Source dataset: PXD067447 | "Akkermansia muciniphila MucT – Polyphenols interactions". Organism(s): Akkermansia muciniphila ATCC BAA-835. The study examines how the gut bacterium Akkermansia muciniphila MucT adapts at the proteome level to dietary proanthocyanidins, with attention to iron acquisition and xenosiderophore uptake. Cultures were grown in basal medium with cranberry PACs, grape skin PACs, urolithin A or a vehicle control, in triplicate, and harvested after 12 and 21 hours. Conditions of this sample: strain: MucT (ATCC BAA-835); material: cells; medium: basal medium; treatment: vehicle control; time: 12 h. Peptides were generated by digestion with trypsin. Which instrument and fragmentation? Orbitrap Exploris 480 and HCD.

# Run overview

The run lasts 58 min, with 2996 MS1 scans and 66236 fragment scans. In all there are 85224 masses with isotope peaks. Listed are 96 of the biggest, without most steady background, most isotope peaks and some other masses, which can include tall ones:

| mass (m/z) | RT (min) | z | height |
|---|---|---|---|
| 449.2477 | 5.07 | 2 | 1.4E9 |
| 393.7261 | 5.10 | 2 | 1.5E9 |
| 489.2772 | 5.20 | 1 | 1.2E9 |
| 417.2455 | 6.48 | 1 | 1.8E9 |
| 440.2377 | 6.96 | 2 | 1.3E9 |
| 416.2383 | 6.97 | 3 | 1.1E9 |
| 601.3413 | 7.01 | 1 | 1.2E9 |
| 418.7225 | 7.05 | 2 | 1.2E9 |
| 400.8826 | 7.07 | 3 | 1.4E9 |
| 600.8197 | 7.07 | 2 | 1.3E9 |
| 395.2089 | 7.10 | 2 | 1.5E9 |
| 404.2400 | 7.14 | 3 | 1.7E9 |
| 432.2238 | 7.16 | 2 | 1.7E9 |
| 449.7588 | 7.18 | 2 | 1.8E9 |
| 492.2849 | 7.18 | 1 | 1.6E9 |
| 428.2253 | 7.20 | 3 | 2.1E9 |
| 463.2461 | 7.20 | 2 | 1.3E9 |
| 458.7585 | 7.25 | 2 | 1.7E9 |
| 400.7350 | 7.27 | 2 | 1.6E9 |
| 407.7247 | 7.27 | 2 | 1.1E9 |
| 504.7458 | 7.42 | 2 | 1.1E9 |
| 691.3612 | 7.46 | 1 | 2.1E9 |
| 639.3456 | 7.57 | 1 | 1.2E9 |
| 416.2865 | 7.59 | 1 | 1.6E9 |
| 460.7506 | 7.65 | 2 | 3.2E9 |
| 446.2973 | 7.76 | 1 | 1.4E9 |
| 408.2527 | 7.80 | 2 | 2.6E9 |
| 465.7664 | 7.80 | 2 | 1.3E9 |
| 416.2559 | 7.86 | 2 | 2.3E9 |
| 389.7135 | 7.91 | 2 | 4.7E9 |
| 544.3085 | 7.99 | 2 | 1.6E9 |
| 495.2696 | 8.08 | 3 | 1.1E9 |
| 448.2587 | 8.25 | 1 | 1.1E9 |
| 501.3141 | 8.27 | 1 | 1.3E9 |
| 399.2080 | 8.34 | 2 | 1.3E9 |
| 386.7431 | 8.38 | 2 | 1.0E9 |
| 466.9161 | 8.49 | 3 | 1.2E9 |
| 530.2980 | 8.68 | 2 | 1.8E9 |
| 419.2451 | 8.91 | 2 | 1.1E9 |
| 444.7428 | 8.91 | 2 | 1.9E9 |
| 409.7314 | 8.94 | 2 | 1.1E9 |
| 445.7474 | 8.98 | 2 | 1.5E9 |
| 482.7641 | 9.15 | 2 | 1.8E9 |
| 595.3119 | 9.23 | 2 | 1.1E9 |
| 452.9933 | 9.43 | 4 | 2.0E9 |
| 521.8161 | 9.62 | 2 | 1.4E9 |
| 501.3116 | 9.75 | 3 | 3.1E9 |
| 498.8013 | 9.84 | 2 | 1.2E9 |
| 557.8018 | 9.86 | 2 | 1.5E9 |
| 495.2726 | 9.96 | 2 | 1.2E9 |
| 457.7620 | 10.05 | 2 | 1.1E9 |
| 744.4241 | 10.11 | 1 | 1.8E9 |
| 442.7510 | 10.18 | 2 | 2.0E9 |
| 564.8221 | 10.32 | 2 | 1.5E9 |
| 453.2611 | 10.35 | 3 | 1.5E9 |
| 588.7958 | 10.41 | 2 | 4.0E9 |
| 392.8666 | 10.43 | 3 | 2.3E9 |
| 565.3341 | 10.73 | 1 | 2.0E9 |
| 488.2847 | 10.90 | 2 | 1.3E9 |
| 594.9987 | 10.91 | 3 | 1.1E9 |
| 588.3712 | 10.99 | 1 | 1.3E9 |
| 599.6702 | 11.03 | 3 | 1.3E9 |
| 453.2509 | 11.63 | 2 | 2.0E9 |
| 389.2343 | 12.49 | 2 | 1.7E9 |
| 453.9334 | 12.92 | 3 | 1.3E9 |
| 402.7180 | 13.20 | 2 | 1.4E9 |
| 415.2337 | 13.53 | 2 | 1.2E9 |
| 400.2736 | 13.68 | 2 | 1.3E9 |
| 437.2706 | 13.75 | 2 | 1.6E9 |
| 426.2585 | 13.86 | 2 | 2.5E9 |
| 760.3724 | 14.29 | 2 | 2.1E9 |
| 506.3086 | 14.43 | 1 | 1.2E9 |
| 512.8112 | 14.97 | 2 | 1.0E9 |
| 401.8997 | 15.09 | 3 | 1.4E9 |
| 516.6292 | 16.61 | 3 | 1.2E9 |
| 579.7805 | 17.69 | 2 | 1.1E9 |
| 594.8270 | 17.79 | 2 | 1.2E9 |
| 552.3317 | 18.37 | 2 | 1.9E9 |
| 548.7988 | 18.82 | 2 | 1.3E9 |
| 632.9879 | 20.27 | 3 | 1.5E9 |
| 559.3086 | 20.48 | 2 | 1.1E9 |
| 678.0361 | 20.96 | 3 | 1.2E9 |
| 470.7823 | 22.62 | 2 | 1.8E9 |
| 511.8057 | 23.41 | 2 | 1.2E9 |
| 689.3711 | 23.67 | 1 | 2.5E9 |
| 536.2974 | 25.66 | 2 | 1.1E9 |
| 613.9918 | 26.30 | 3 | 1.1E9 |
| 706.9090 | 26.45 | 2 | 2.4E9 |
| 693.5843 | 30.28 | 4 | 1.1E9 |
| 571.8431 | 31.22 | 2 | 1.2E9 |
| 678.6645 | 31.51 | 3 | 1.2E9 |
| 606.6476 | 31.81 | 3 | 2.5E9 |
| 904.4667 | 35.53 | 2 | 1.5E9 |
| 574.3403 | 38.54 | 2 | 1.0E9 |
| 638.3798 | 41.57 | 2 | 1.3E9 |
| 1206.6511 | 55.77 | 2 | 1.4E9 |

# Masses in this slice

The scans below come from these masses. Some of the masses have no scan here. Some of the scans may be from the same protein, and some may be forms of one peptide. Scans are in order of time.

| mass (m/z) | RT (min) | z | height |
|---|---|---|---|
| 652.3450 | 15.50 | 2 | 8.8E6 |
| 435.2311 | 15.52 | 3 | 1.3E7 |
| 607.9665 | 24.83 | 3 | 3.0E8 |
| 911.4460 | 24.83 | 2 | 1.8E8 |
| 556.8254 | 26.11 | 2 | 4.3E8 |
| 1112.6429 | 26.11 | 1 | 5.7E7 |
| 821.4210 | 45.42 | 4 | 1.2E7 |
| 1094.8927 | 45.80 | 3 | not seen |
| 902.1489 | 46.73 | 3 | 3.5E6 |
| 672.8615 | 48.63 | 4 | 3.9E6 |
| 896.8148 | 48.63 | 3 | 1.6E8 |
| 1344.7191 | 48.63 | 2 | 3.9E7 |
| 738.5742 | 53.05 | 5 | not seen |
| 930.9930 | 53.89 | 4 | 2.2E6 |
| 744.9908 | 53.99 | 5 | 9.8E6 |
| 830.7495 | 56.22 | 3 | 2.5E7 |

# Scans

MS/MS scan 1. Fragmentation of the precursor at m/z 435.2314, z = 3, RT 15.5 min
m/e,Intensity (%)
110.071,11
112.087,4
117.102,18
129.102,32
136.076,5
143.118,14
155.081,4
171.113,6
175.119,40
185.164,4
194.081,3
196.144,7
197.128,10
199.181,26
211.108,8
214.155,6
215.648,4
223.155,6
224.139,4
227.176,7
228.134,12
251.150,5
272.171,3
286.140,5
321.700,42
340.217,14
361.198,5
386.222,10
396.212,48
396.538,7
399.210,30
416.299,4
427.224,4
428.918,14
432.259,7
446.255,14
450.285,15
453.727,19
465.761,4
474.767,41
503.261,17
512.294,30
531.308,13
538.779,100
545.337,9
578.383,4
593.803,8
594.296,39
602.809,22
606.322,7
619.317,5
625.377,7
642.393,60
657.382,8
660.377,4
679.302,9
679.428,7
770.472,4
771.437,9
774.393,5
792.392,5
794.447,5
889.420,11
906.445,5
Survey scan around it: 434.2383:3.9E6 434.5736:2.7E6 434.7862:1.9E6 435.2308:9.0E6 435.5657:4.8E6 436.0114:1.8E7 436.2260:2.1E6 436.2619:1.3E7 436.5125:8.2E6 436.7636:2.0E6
Peak labels: 175.12: y1 +R, 215.65: y3++ +VR, 660.38: y5 +TE, 396.21: y6++ +M, 906.45: y7 +D, 453.73: y7++, 503.26: y8++ +V, 538.78: y9++ +A, 602.81: y10++ +Q, 228.13: b2 +VQ, 774.39: y6-NH3, 889.42: y7-NH3, 593.80: y10-H2O++, 594.30: y10-NH3++, 211.11: b2-NH3, 286.14: int. AVD, 112.09: R-NH3 immonium
Likeliest peptide: VQAVDMTEVRR
How sure: 99%
Also possible: nothing close
Source protein: L-fucose isomerase (fucI, B2UN39)

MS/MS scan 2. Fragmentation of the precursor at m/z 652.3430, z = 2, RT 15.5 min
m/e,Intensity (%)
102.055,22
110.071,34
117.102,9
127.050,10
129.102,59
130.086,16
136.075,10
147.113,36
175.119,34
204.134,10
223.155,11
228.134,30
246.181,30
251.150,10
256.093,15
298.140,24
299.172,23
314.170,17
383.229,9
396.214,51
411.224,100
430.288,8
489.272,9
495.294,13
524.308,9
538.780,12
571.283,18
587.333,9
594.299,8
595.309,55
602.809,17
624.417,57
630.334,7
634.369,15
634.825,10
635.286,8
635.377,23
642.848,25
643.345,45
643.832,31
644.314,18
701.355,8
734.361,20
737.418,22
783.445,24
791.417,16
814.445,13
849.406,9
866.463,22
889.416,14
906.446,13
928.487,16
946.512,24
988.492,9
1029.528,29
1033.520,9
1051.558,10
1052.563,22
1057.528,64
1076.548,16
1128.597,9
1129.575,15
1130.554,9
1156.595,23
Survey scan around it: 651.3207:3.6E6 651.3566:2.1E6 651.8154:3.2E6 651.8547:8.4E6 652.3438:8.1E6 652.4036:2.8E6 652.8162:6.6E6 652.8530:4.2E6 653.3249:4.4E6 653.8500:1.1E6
Same neutral mass as scan 1, at another charge and at about the same time. Shared peaks include that scan's b2, y1, y6++, y7, y9++ and y10++.
Peak labels: 175.12: y1 +R, 430.29: y3 +VR, 791.42: y6 +MTE, 396.21: y6++, 906.45: y7 +D, 1076.55: y9 +AV, 538.78: y9++, 602.81: y10++ +Q, 228.13: b2 +VQ, 299.17: b3 +A, 644.31: b6 +VDM, 1129.58: b10, 889.42: y7-NH3, 988.49: y8-NH3, 594.30: y10-NH3++, 643.83: prec-NH3++, 102.06: E immonium
Likeliest peptide: VQAVDMTEVRR
How sure: 99%
Also possible: nothing close
Source protein: L-fucose isomerase (fucI, B2UN39)
Probably co-isolated: ETSNRILNEVK/2 at m/z 651.85, with 147.11: y1, 246.18: y2, 701.36: b6, 814.45: b7, 928.49: b8, 1057.53: b9, 1156.60: b10

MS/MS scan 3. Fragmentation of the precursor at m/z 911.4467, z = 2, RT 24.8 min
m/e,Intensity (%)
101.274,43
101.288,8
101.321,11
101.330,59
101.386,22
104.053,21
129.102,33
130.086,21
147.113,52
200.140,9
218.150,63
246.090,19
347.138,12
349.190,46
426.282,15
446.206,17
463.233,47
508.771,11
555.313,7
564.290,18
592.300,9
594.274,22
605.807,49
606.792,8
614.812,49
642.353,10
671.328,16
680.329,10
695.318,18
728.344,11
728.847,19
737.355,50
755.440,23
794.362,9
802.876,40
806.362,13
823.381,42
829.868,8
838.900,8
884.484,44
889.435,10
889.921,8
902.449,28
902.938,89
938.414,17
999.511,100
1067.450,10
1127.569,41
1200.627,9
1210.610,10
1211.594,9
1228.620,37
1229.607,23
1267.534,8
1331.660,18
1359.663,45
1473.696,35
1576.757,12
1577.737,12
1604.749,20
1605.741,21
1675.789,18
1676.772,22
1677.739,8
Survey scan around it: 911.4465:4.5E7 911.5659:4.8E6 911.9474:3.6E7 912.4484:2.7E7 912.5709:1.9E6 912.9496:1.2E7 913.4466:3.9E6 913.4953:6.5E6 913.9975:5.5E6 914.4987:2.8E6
Peak labels: 147.11: y1 +K, 218.15: y2 +A, 349.19: y3 +M, 463.23: y4 +N, 594.27: y5 +M, 695.32: y6 +T, 823.38: y7 +Q, 938.41: y8 +D, 1067.45: y9 +E, 426.28: b4, 642.35: b6 +ES, 755.44: b7 +L, 884.48: b8 +E, 999.51: b9 +D, 1127.57: b10 +Q, 564.29: b10++, 1228.62: b11 +T, 614.81: b11++, 1359.66: b12 +M, 680.33: b12++, 1473.70: b13 +N, 737.36: b13++, 1604.75: b14 +M, 802.88: b14++, 1675.79: b15 +A, 129.10: y1-H2O, 130.09: y1-NH3, 200.14: y2-H2O, 446.21: y4-NH3, 806.36: y7-NH3, 1210.61: b11-H2O, 1211.59: b11-NH3, 605.81: b11-H2O++, 671.33: b12-H2O++, 728.34: b13-H2O++, 728.85: b13-NH3++, 794.36: b14-NH3++, 1200.63: a11, 1331.66: a12, 902.94: prec-NH3++, 246.09: int. MN, 347.14: int. TMN, 104.05: M immonium, 1605.74: b14 M+1
Likeliest peptide: LGVRESLEDQTMNMAK
How sure: 99%
Also possible: nothing close
Source protein: L-fucose isomerase (fucI, B2UN39)

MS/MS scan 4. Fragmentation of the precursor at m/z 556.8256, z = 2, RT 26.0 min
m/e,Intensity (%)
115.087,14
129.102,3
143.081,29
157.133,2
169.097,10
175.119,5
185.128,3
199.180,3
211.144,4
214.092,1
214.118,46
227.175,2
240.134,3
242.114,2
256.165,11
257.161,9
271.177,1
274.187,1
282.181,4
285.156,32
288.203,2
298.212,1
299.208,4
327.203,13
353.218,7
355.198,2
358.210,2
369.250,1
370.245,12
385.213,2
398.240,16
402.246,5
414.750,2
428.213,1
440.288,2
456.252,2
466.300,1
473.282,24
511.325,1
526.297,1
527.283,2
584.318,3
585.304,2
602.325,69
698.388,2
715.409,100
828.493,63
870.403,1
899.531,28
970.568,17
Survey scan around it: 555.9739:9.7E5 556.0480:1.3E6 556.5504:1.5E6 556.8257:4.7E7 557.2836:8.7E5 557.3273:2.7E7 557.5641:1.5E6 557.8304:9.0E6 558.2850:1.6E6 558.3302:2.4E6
Peak labels: 175.12: y1 +R, 288.20: y2 +I, 402.25: y3 +N, 473.28: y4 +A, 602.33: y5 +E, 715.41: y6 +I, 358.21: y6++, 828.49: y7 +L, 414.75: y7++, 899.53: y8 +A, 970.57: y9 +A, 143.08: b2 +AA, 214.12: b3 +A, 285.16: b4 +A, 398.24: b5 +L, 511.33: b6 +I, 271.18: y2-NH3, 456.25: y4-NH3, 584.32: y5-H2O, 585.30: y5-NH3, 698.39: y6-NH3, 115.09: a2, 257.16: a4, 370.25: a5, 157.13: int. AL-CO, 185.13: int. AL, 199.18: int. LI-CO, 227.18: int. LI, 256.17: int. AAL, 298.21: int. ALI, 327.20: int. AAAL, 369.25: int. AALI, 428.21: int. IEAN
Likeliest peptide: AAAALIEANIR
How sure: 99%
Also possible: nothing close
Source protein: L-fucose isomerase (fucI, B2UN39)

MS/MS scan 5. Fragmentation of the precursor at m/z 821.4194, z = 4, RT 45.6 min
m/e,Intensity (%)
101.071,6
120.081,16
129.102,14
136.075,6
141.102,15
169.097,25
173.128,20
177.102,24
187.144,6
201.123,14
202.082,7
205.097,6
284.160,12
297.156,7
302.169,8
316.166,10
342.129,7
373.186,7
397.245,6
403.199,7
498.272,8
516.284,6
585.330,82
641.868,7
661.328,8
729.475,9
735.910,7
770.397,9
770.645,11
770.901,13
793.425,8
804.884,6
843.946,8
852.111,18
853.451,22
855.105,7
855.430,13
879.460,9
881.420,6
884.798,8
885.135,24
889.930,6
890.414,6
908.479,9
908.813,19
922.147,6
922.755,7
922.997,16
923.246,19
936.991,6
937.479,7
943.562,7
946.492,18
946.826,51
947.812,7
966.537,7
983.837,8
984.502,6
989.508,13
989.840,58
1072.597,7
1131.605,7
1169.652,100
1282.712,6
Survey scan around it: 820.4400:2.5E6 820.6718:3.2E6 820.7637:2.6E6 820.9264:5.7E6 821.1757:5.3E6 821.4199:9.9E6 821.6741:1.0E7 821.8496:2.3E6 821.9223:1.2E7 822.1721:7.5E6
Peak labels: 729.48: y6, 943.56: y8 +DV, 1072.60: y9 +E, 1169.65: y10 +P, 585.33: y10++, 1282.71: y11 +I, 641.87: y11++, 735.91: y13++ +TS, 793.43: y14++ +D, 843.95: y15++ +T, 879.46: y16++ +A, 936.99: y17++ +D, 855.11: y23+++, 770.40: y28++++, 205.10: b2 +GF, 373.19: b4 +PA, 177.10: a2, 284.16: int. TSI-H2O, 302.17: int. TSI, 316.17: int. FPA, 342.13: int. PED, 403.20: int. PAFS, 516.28: int. PAFSI, 101.07: Q immonium, 120.08: F immonium, 136.08: Y immonium, 770.65: y28++++ M+1, 770.90: y28++++ M+2
Likeliest peptide: GFPAFSIYGKDVQDATDTSIPEDVAEKILR
How sure: 90%
Also possible: nothing close
Source protein: L-fucose isomerase (fucI, B2UN39)

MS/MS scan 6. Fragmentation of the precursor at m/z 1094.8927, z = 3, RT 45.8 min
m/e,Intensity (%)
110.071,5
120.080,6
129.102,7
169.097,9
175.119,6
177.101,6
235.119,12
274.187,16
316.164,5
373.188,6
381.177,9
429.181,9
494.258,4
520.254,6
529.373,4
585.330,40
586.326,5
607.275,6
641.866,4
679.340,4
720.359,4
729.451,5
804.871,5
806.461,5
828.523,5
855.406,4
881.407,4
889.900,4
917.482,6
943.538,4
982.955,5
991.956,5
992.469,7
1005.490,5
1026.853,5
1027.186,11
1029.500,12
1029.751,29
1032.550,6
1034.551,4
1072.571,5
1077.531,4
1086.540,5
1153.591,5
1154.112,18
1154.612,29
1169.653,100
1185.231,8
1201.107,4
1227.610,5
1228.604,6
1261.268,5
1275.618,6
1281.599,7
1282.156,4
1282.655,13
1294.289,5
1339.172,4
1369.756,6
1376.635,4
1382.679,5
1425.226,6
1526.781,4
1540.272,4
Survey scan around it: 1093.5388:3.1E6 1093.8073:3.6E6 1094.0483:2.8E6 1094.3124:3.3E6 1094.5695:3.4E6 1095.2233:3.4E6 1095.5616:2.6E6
The same neutral mass as scan 5, at another charge and at about the same time. The peaks in common include scan 5's b4, y10, y10++ and y11++.
Peak labels: 175.12: y1 +R, 529.37: y4 +KIL, 729.45: y6 +AE, 828.52: y7 +V, 943.54: y8 +D, 1169.65: y10 +PE, 585.33: y10++, 641.87: y11++ +I, 1369.76: y12 +S, 1282.16: y23++, 1026.85: y28+++, 373.19: b4, 520.25: b5 +F, 607.28: b6 +S, 720.36: b7 +I, 1282.66: b12, 991.96: b19-H2O++, 992.47: b19-NH3++, 177.10: a2, 169.10: int. PA, 316.16: int. FPA, 679.34: int. PAFSIY, 120.08: F immonium, 1027.19: y28+++ M+1
Likeliest peptide: GFPAFSIYGKDVQDATDTSIPEDVAEKILR
How sure: 90%
Also possible: nothing close
Source protein: L-fucose isomerase (fucI, B2UN39)

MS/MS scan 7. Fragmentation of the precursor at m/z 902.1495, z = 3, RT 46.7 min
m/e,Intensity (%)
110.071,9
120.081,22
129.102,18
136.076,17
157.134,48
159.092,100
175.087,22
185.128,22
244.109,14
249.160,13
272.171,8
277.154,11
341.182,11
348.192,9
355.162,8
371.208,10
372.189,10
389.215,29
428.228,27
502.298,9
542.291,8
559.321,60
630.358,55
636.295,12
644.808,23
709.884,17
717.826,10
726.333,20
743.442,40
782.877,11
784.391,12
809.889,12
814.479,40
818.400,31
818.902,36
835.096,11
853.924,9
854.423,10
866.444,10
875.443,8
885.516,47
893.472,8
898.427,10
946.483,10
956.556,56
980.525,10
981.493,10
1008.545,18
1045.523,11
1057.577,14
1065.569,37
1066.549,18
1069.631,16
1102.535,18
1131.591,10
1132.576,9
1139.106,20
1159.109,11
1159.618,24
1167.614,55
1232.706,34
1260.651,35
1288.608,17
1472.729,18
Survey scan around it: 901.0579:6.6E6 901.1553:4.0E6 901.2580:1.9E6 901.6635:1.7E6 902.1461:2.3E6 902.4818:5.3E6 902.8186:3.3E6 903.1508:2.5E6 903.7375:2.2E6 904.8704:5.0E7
Peak labels: 389.22: y3 +NQK, 502.30: y4 +L, 559.32: y5 +G, 630.36: y6 +A, 743.44: y7 +L, 814.48: y8 +A, 885.52: y9 +A, 956.56: y10 +A, 1069.63: y11 +L, 1232.71: y12 +Y, 1008.55: y20++, 1065.57: y21++ +N, 1139.11: y22++ +F, 1167.61: y23++ +G, 1260.65: y24++ +W, 185.13: b2 +AI, 371.21: b3 +W, 428.23: b4 +G, 1472.73: b14, 818.40: b15++ +Y, 981.49: b19++, 129.10: y1-H2O, 372.19: y3-NH3, 542.29: y5-NH3, 1159.11: y23-NH3++, 809.89: b15-NH3++, 157.13: a2, 244.11: int. WG, 249.16: int. YL-CO, 277.15: int. YL, 341.18: int. P(+15.99)GAV, 348.19: int. YLA, 120.08: F immonium, 136.08: Y immonium, 159.09: W immonium, 818.90: b15++ M+1, 1159.62: y23-NH3++ M+1
Likeliest peptide: AIWGFNGTERP(+15.99)GAVYLAAALAGLNQK
How sure: 65%
Also possible: nothing close
Source protein: L-fucose isomerase (fucI, B2UN39), if the peptide is right

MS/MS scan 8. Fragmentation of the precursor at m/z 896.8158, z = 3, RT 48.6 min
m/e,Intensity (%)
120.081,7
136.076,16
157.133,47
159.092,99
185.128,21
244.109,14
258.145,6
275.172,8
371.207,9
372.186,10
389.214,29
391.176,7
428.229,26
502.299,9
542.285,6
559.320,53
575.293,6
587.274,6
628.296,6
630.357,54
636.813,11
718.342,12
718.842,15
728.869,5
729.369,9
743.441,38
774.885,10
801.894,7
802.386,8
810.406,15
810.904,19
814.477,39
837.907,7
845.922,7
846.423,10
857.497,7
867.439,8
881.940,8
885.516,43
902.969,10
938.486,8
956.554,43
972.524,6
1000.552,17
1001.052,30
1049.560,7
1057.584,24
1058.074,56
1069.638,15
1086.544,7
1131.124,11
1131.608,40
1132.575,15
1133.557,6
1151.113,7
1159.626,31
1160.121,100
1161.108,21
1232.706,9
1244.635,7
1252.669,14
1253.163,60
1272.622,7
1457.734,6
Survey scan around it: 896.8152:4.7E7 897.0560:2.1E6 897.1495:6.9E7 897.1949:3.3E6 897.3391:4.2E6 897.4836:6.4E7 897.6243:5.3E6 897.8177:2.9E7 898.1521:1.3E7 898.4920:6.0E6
Peak labels: 275.17: y2 +QK, 389.21: y3 +N, 502.30: y4 +L, 559.32: y5 +G, 630.36: y6 +A, 743.44: y7 +L, 814.48: y8 +A, 885.52: y9 +A, 956.55: y10 +A, 1069.64: y11 +L, 1232.71: y12 +Y, 1000.55: y20++, 1057.58: y21++ +N, 1159.63: y23++ +GF, 1252.67: y24++ +W, 185.13: b2 +AI, 371.21: b3 +W, 428.23: b4 +G, 575.29: b5 +F, 728.87: b14++, 810.41: b15++ +Y, 258.15: y2-NH3, 372.19: y3-NH3, 1151.11: y23-NH3++, 801.89: b15-NH3++, 157.13: a2, 244.11: int. WG, 391.18: int. WGF, 120.08: F immonium, 136.08: Y immonium, 159.09: W immonium, 729.37: b14++ M+1, 810.90: b15++ M+1, 1001.05: y20++ M+1
Likeliest peptide: AIWGFNGTERPGAVYLAAALAGLNQK
How sure: 99%
Also possible: nothing close
Source protein: L-fucose isomerase (fucI, B2UN39)

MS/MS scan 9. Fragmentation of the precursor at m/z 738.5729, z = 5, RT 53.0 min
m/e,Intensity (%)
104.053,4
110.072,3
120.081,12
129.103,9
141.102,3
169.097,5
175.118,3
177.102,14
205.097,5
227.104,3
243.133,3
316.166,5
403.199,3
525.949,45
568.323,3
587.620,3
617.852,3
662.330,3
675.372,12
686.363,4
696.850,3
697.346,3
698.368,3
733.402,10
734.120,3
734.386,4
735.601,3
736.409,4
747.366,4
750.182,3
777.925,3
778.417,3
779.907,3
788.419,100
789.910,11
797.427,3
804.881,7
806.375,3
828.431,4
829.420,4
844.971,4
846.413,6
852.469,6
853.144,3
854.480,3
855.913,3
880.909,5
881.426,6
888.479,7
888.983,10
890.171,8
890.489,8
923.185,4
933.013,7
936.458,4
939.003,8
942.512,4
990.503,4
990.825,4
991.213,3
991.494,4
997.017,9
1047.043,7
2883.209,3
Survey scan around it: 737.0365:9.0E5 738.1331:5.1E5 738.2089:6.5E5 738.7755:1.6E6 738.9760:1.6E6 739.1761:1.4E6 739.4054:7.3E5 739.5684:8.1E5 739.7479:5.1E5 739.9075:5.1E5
Relative to scan 6, this peptide measures about 406.17 Da heavier. Shared peaks include that scan's y1. Moved by the same mass, divided by the ion's charge: that scan's y10++ to 788.42 (y13++ here), y11++ to 844.97 (y14++ here).
Peak labels: 175.12: y1 +R, 568.32: y9++, 617.85: y10++ +V, 675.37: y11++ +D, 788.42: y13++ +PE, 525.95: y13+++, 844.97: y14++ +I, 888.48: y15++ +S, 939.00: y16++ +T, 1047.04: y18++ +TD, 698.37: y18+++, 990.50: y26+++, 205.10: b2 +GF, 779.91: y13-NH3++, 696.85: b13-H2O++, 697.35: b13-NH3++, 177.10: a2, 141.10: int. PA-CO, 169.10: int. PA, 227.10: int. PE, 316.17: int. FPA, 403.20: int. PAFS, 120.08: F immonium, 888.98: y15++ M+1
Likeliest peptide: GFPAFSIYGKDVQDATDTSIPEDVAEKILRFCR
How sure: 90%
Also possible: nothing close
Source protein: L-fucose isomerase (fucI, B2UN39)

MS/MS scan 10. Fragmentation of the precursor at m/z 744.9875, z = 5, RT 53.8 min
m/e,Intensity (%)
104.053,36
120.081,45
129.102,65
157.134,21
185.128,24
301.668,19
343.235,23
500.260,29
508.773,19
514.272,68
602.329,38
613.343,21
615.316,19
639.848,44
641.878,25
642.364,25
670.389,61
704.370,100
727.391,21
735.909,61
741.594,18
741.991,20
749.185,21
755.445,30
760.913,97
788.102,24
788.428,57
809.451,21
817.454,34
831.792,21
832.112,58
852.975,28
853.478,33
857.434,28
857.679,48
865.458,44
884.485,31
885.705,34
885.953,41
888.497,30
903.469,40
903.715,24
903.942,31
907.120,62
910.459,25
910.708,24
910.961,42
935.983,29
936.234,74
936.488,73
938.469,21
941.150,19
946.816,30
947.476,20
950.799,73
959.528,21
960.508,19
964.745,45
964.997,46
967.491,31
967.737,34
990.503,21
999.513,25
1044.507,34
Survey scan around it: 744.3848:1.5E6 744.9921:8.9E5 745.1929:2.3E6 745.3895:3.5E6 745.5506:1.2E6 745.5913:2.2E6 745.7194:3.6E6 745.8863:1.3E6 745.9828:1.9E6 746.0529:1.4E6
Relative to scan 3, this peptide measures about 1899.02 Da heavier. Recurring here: scan 3's b6, b7, b8 and b9.
Peak labels: 343.24: y3 +PVK, 639.85: y12++, 704.37: y13++ +E, 760.91: y14++ +I, 817.45: y15++ +L, 852.98: y16++ +A, 888.50: y17++ +A, 959.53: y19++ +AA, 788.10: y23+++, 865.46: y25+++ +TM, 642.36: b6, 755.45: b7 +L, 884.49: b8 +E, 999.51: b9 +D, 500.26: b9++, 1044.51: b20++, 129.10: y1-H2O, 741.59: prec-NH3^5, 104.05: M immonium, 853.48: y16++ M+1
Likeliest peptide: LGVRESLEDQTMNMAKAAAALIEANIRHASGEPVK
How sure: 90%
Also possible: nothing close
Source protein: L-fucose isomerase (fucI, B2UN39)

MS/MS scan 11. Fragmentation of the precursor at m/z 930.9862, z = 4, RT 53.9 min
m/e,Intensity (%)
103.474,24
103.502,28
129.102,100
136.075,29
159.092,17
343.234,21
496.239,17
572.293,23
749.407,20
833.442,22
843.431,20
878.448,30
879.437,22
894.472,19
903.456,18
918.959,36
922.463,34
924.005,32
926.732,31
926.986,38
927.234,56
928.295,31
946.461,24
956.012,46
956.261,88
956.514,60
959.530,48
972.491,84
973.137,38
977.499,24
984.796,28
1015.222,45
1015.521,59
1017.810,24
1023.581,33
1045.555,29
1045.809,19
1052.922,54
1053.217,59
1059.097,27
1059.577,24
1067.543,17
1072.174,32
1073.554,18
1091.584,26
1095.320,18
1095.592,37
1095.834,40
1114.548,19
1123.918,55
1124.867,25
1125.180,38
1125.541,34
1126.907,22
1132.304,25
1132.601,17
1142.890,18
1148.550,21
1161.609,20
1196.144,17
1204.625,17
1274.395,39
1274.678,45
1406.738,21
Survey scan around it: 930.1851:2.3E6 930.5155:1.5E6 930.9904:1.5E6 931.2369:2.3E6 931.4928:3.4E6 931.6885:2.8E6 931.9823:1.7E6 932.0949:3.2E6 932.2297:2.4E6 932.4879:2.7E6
Peak labels: 343.23: y3 +PVK, 924.01: y18++, 959.53: y19++ +A, 1023.58: y20++ +K, 1059.10: y21++ +A, 1126.91: b32+++, 129.10: y1-H2O, 926.73: prec-NH3++++, 926.99: prec-NH3++++ M+1, 927.23: prec-NH3++++ M+2
Likeliest peptide: LGVRESLEDQTMNMAKAAAALIEANIRHASGEPVK
How sure: 60%
Also possible: nothing close
Source protein: L-fucose isomerase (fucI, B2UN39), if the peptide is right

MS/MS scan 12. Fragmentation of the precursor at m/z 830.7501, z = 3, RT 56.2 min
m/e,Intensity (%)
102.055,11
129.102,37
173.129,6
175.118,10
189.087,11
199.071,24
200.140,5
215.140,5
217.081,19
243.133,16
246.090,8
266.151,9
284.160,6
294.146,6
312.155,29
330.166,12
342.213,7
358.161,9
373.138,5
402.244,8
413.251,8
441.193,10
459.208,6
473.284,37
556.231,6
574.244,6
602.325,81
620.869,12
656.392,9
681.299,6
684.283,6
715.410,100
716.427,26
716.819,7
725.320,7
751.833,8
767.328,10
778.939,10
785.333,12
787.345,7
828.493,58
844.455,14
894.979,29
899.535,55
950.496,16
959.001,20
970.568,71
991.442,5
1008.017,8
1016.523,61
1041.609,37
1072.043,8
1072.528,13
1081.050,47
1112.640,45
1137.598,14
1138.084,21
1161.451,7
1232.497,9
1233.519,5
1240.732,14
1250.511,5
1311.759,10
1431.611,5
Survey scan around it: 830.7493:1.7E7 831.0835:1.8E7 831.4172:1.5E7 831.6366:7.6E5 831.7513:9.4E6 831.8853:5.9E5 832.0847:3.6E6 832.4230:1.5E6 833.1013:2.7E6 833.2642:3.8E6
Compared with scan 4, the neutral mass is about 1377.59 Da heavier. Recurring here: that scan's y1, y3, y4, y5, y6, y7, y8 and y9.
Peak labels: 175.12: y1 +R, 402.24: y3 +NI, 473.28: y4 +A, 602.33: y5 +E, 715.41: y6 +I, 828.49: y7 +L, 899.54: y8 +A, 970.57: y9 +A, 1041.61: y10 +A, 1112.64: y11 +A, 1240.73: y12 +K, 620.87: y12++, 1311.76: y13 +A, 656.39: y13++, 778.94: y15++ +NM, 844.46: y16++ +M, 894.98: y17++ +T, 959.00: y18++ +Q, 1016.52: y19++ +D, 1081.05: y20++ +E, 1137.60: y21++ +L, 217.08: b2 +ES, 330.17: b3 +L, 459.21: b4 +E, 574.24: b5 +D, 1250.51: b11, 725.32: b13++ +KA, 950.50: y18-NH3++, 1008.02: y19-NH3++, 1072.04: y20-H2O++, 1072.53: y20-NH3++, 199.07: b2-H2O, 312.16: b3-H2O, 441.19: b4-H2O, 556.23: b5-H2O, 684.28: b6-H2O, 785.33: b7-H2O, 1161.45: b10-H2O, 1232.50: b11-H2O, 681.30: b12-NH3++, 1431.61: b13-H2O, 716.82: b13-NH3++, 751.83: b14-H2O++, 787.35: b15-H2O++, 102.06: a1, 189.09: a2, 200.14: int. AK, 215.14: int. LE-CO, 243.13: int. LE, 246.09: int. MN, 342.21: int. AKAA, 358.16: int. LED, 373.14: int. EDQ
Likeliest peptide: ESLEDQTMNMAKAAAALIEANIR
How sure: 99%
Also possible: nothing close
Source protein: L-fucose isomerase (fucI, B2UN39)

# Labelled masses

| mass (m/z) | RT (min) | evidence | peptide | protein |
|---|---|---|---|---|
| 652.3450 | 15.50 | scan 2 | VQAVDMTEVRR | fucI |
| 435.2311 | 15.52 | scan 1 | VQAVDMTEVRR | fucI |
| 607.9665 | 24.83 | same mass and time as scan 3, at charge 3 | LGVRESLEDQTMNMAK | fucI |
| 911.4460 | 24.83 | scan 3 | LGVRESLEDQTMNMAK | fucI |
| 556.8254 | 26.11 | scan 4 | AAAALIEANIR | fucI |
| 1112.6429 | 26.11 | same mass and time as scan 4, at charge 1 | AAAALIEANIR | fucI |
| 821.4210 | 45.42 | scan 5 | GFPAFSIYGKDVQDATDTSIPEDVAEKILR | fucI |
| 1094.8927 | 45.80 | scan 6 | GFPAFSIYGKDVQDATDTSIPEDVAEKILR | fucI |
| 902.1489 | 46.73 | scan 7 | AIWGFNGTERP(+15.99)GAVYLAAALAGLNQK (uncertain) | fucI, if the peptide is right |
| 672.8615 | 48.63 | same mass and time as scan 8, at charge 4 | AIWGFNGTERPGAVYLAAALAGLNQK | fucI |
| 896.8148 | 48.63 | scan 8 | AIWGFNGTERPGAVYLAAALAGLNQK | fucI |
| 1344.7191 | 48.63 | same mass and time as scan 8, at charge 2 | AIWGFNGTERPGAVYLAAALAGLNQK | fucI |
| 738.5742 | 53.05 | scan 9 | GFPAFSIYGKDVQDATDTSIPEDVAEKILRFCR | fucI |
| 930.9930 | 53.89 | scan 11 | LGVRESLEDQTMNMAKAAAALIEANIRHASGEPVK (uncertain) | fucI, if the peptide is right |
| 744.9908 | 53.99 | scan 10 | LGVRESLEDQTMNMAKAAAALIEANIRHASGEPVK | fucI |
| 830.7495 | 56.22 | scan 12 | ESLEDQTMNMAKAAAALIEANIR | fucI |

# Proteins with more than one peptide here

- Scans 1, 2, 3, 4, 5, 6, 8, 9, 10 and 12: 8 peptides of L-fucose isomerase (fucI, B2UN39). These scans cover residues 19-53, 105-163 and 204-214 of its 592 residues. Scans 7 and 11 may belong here too.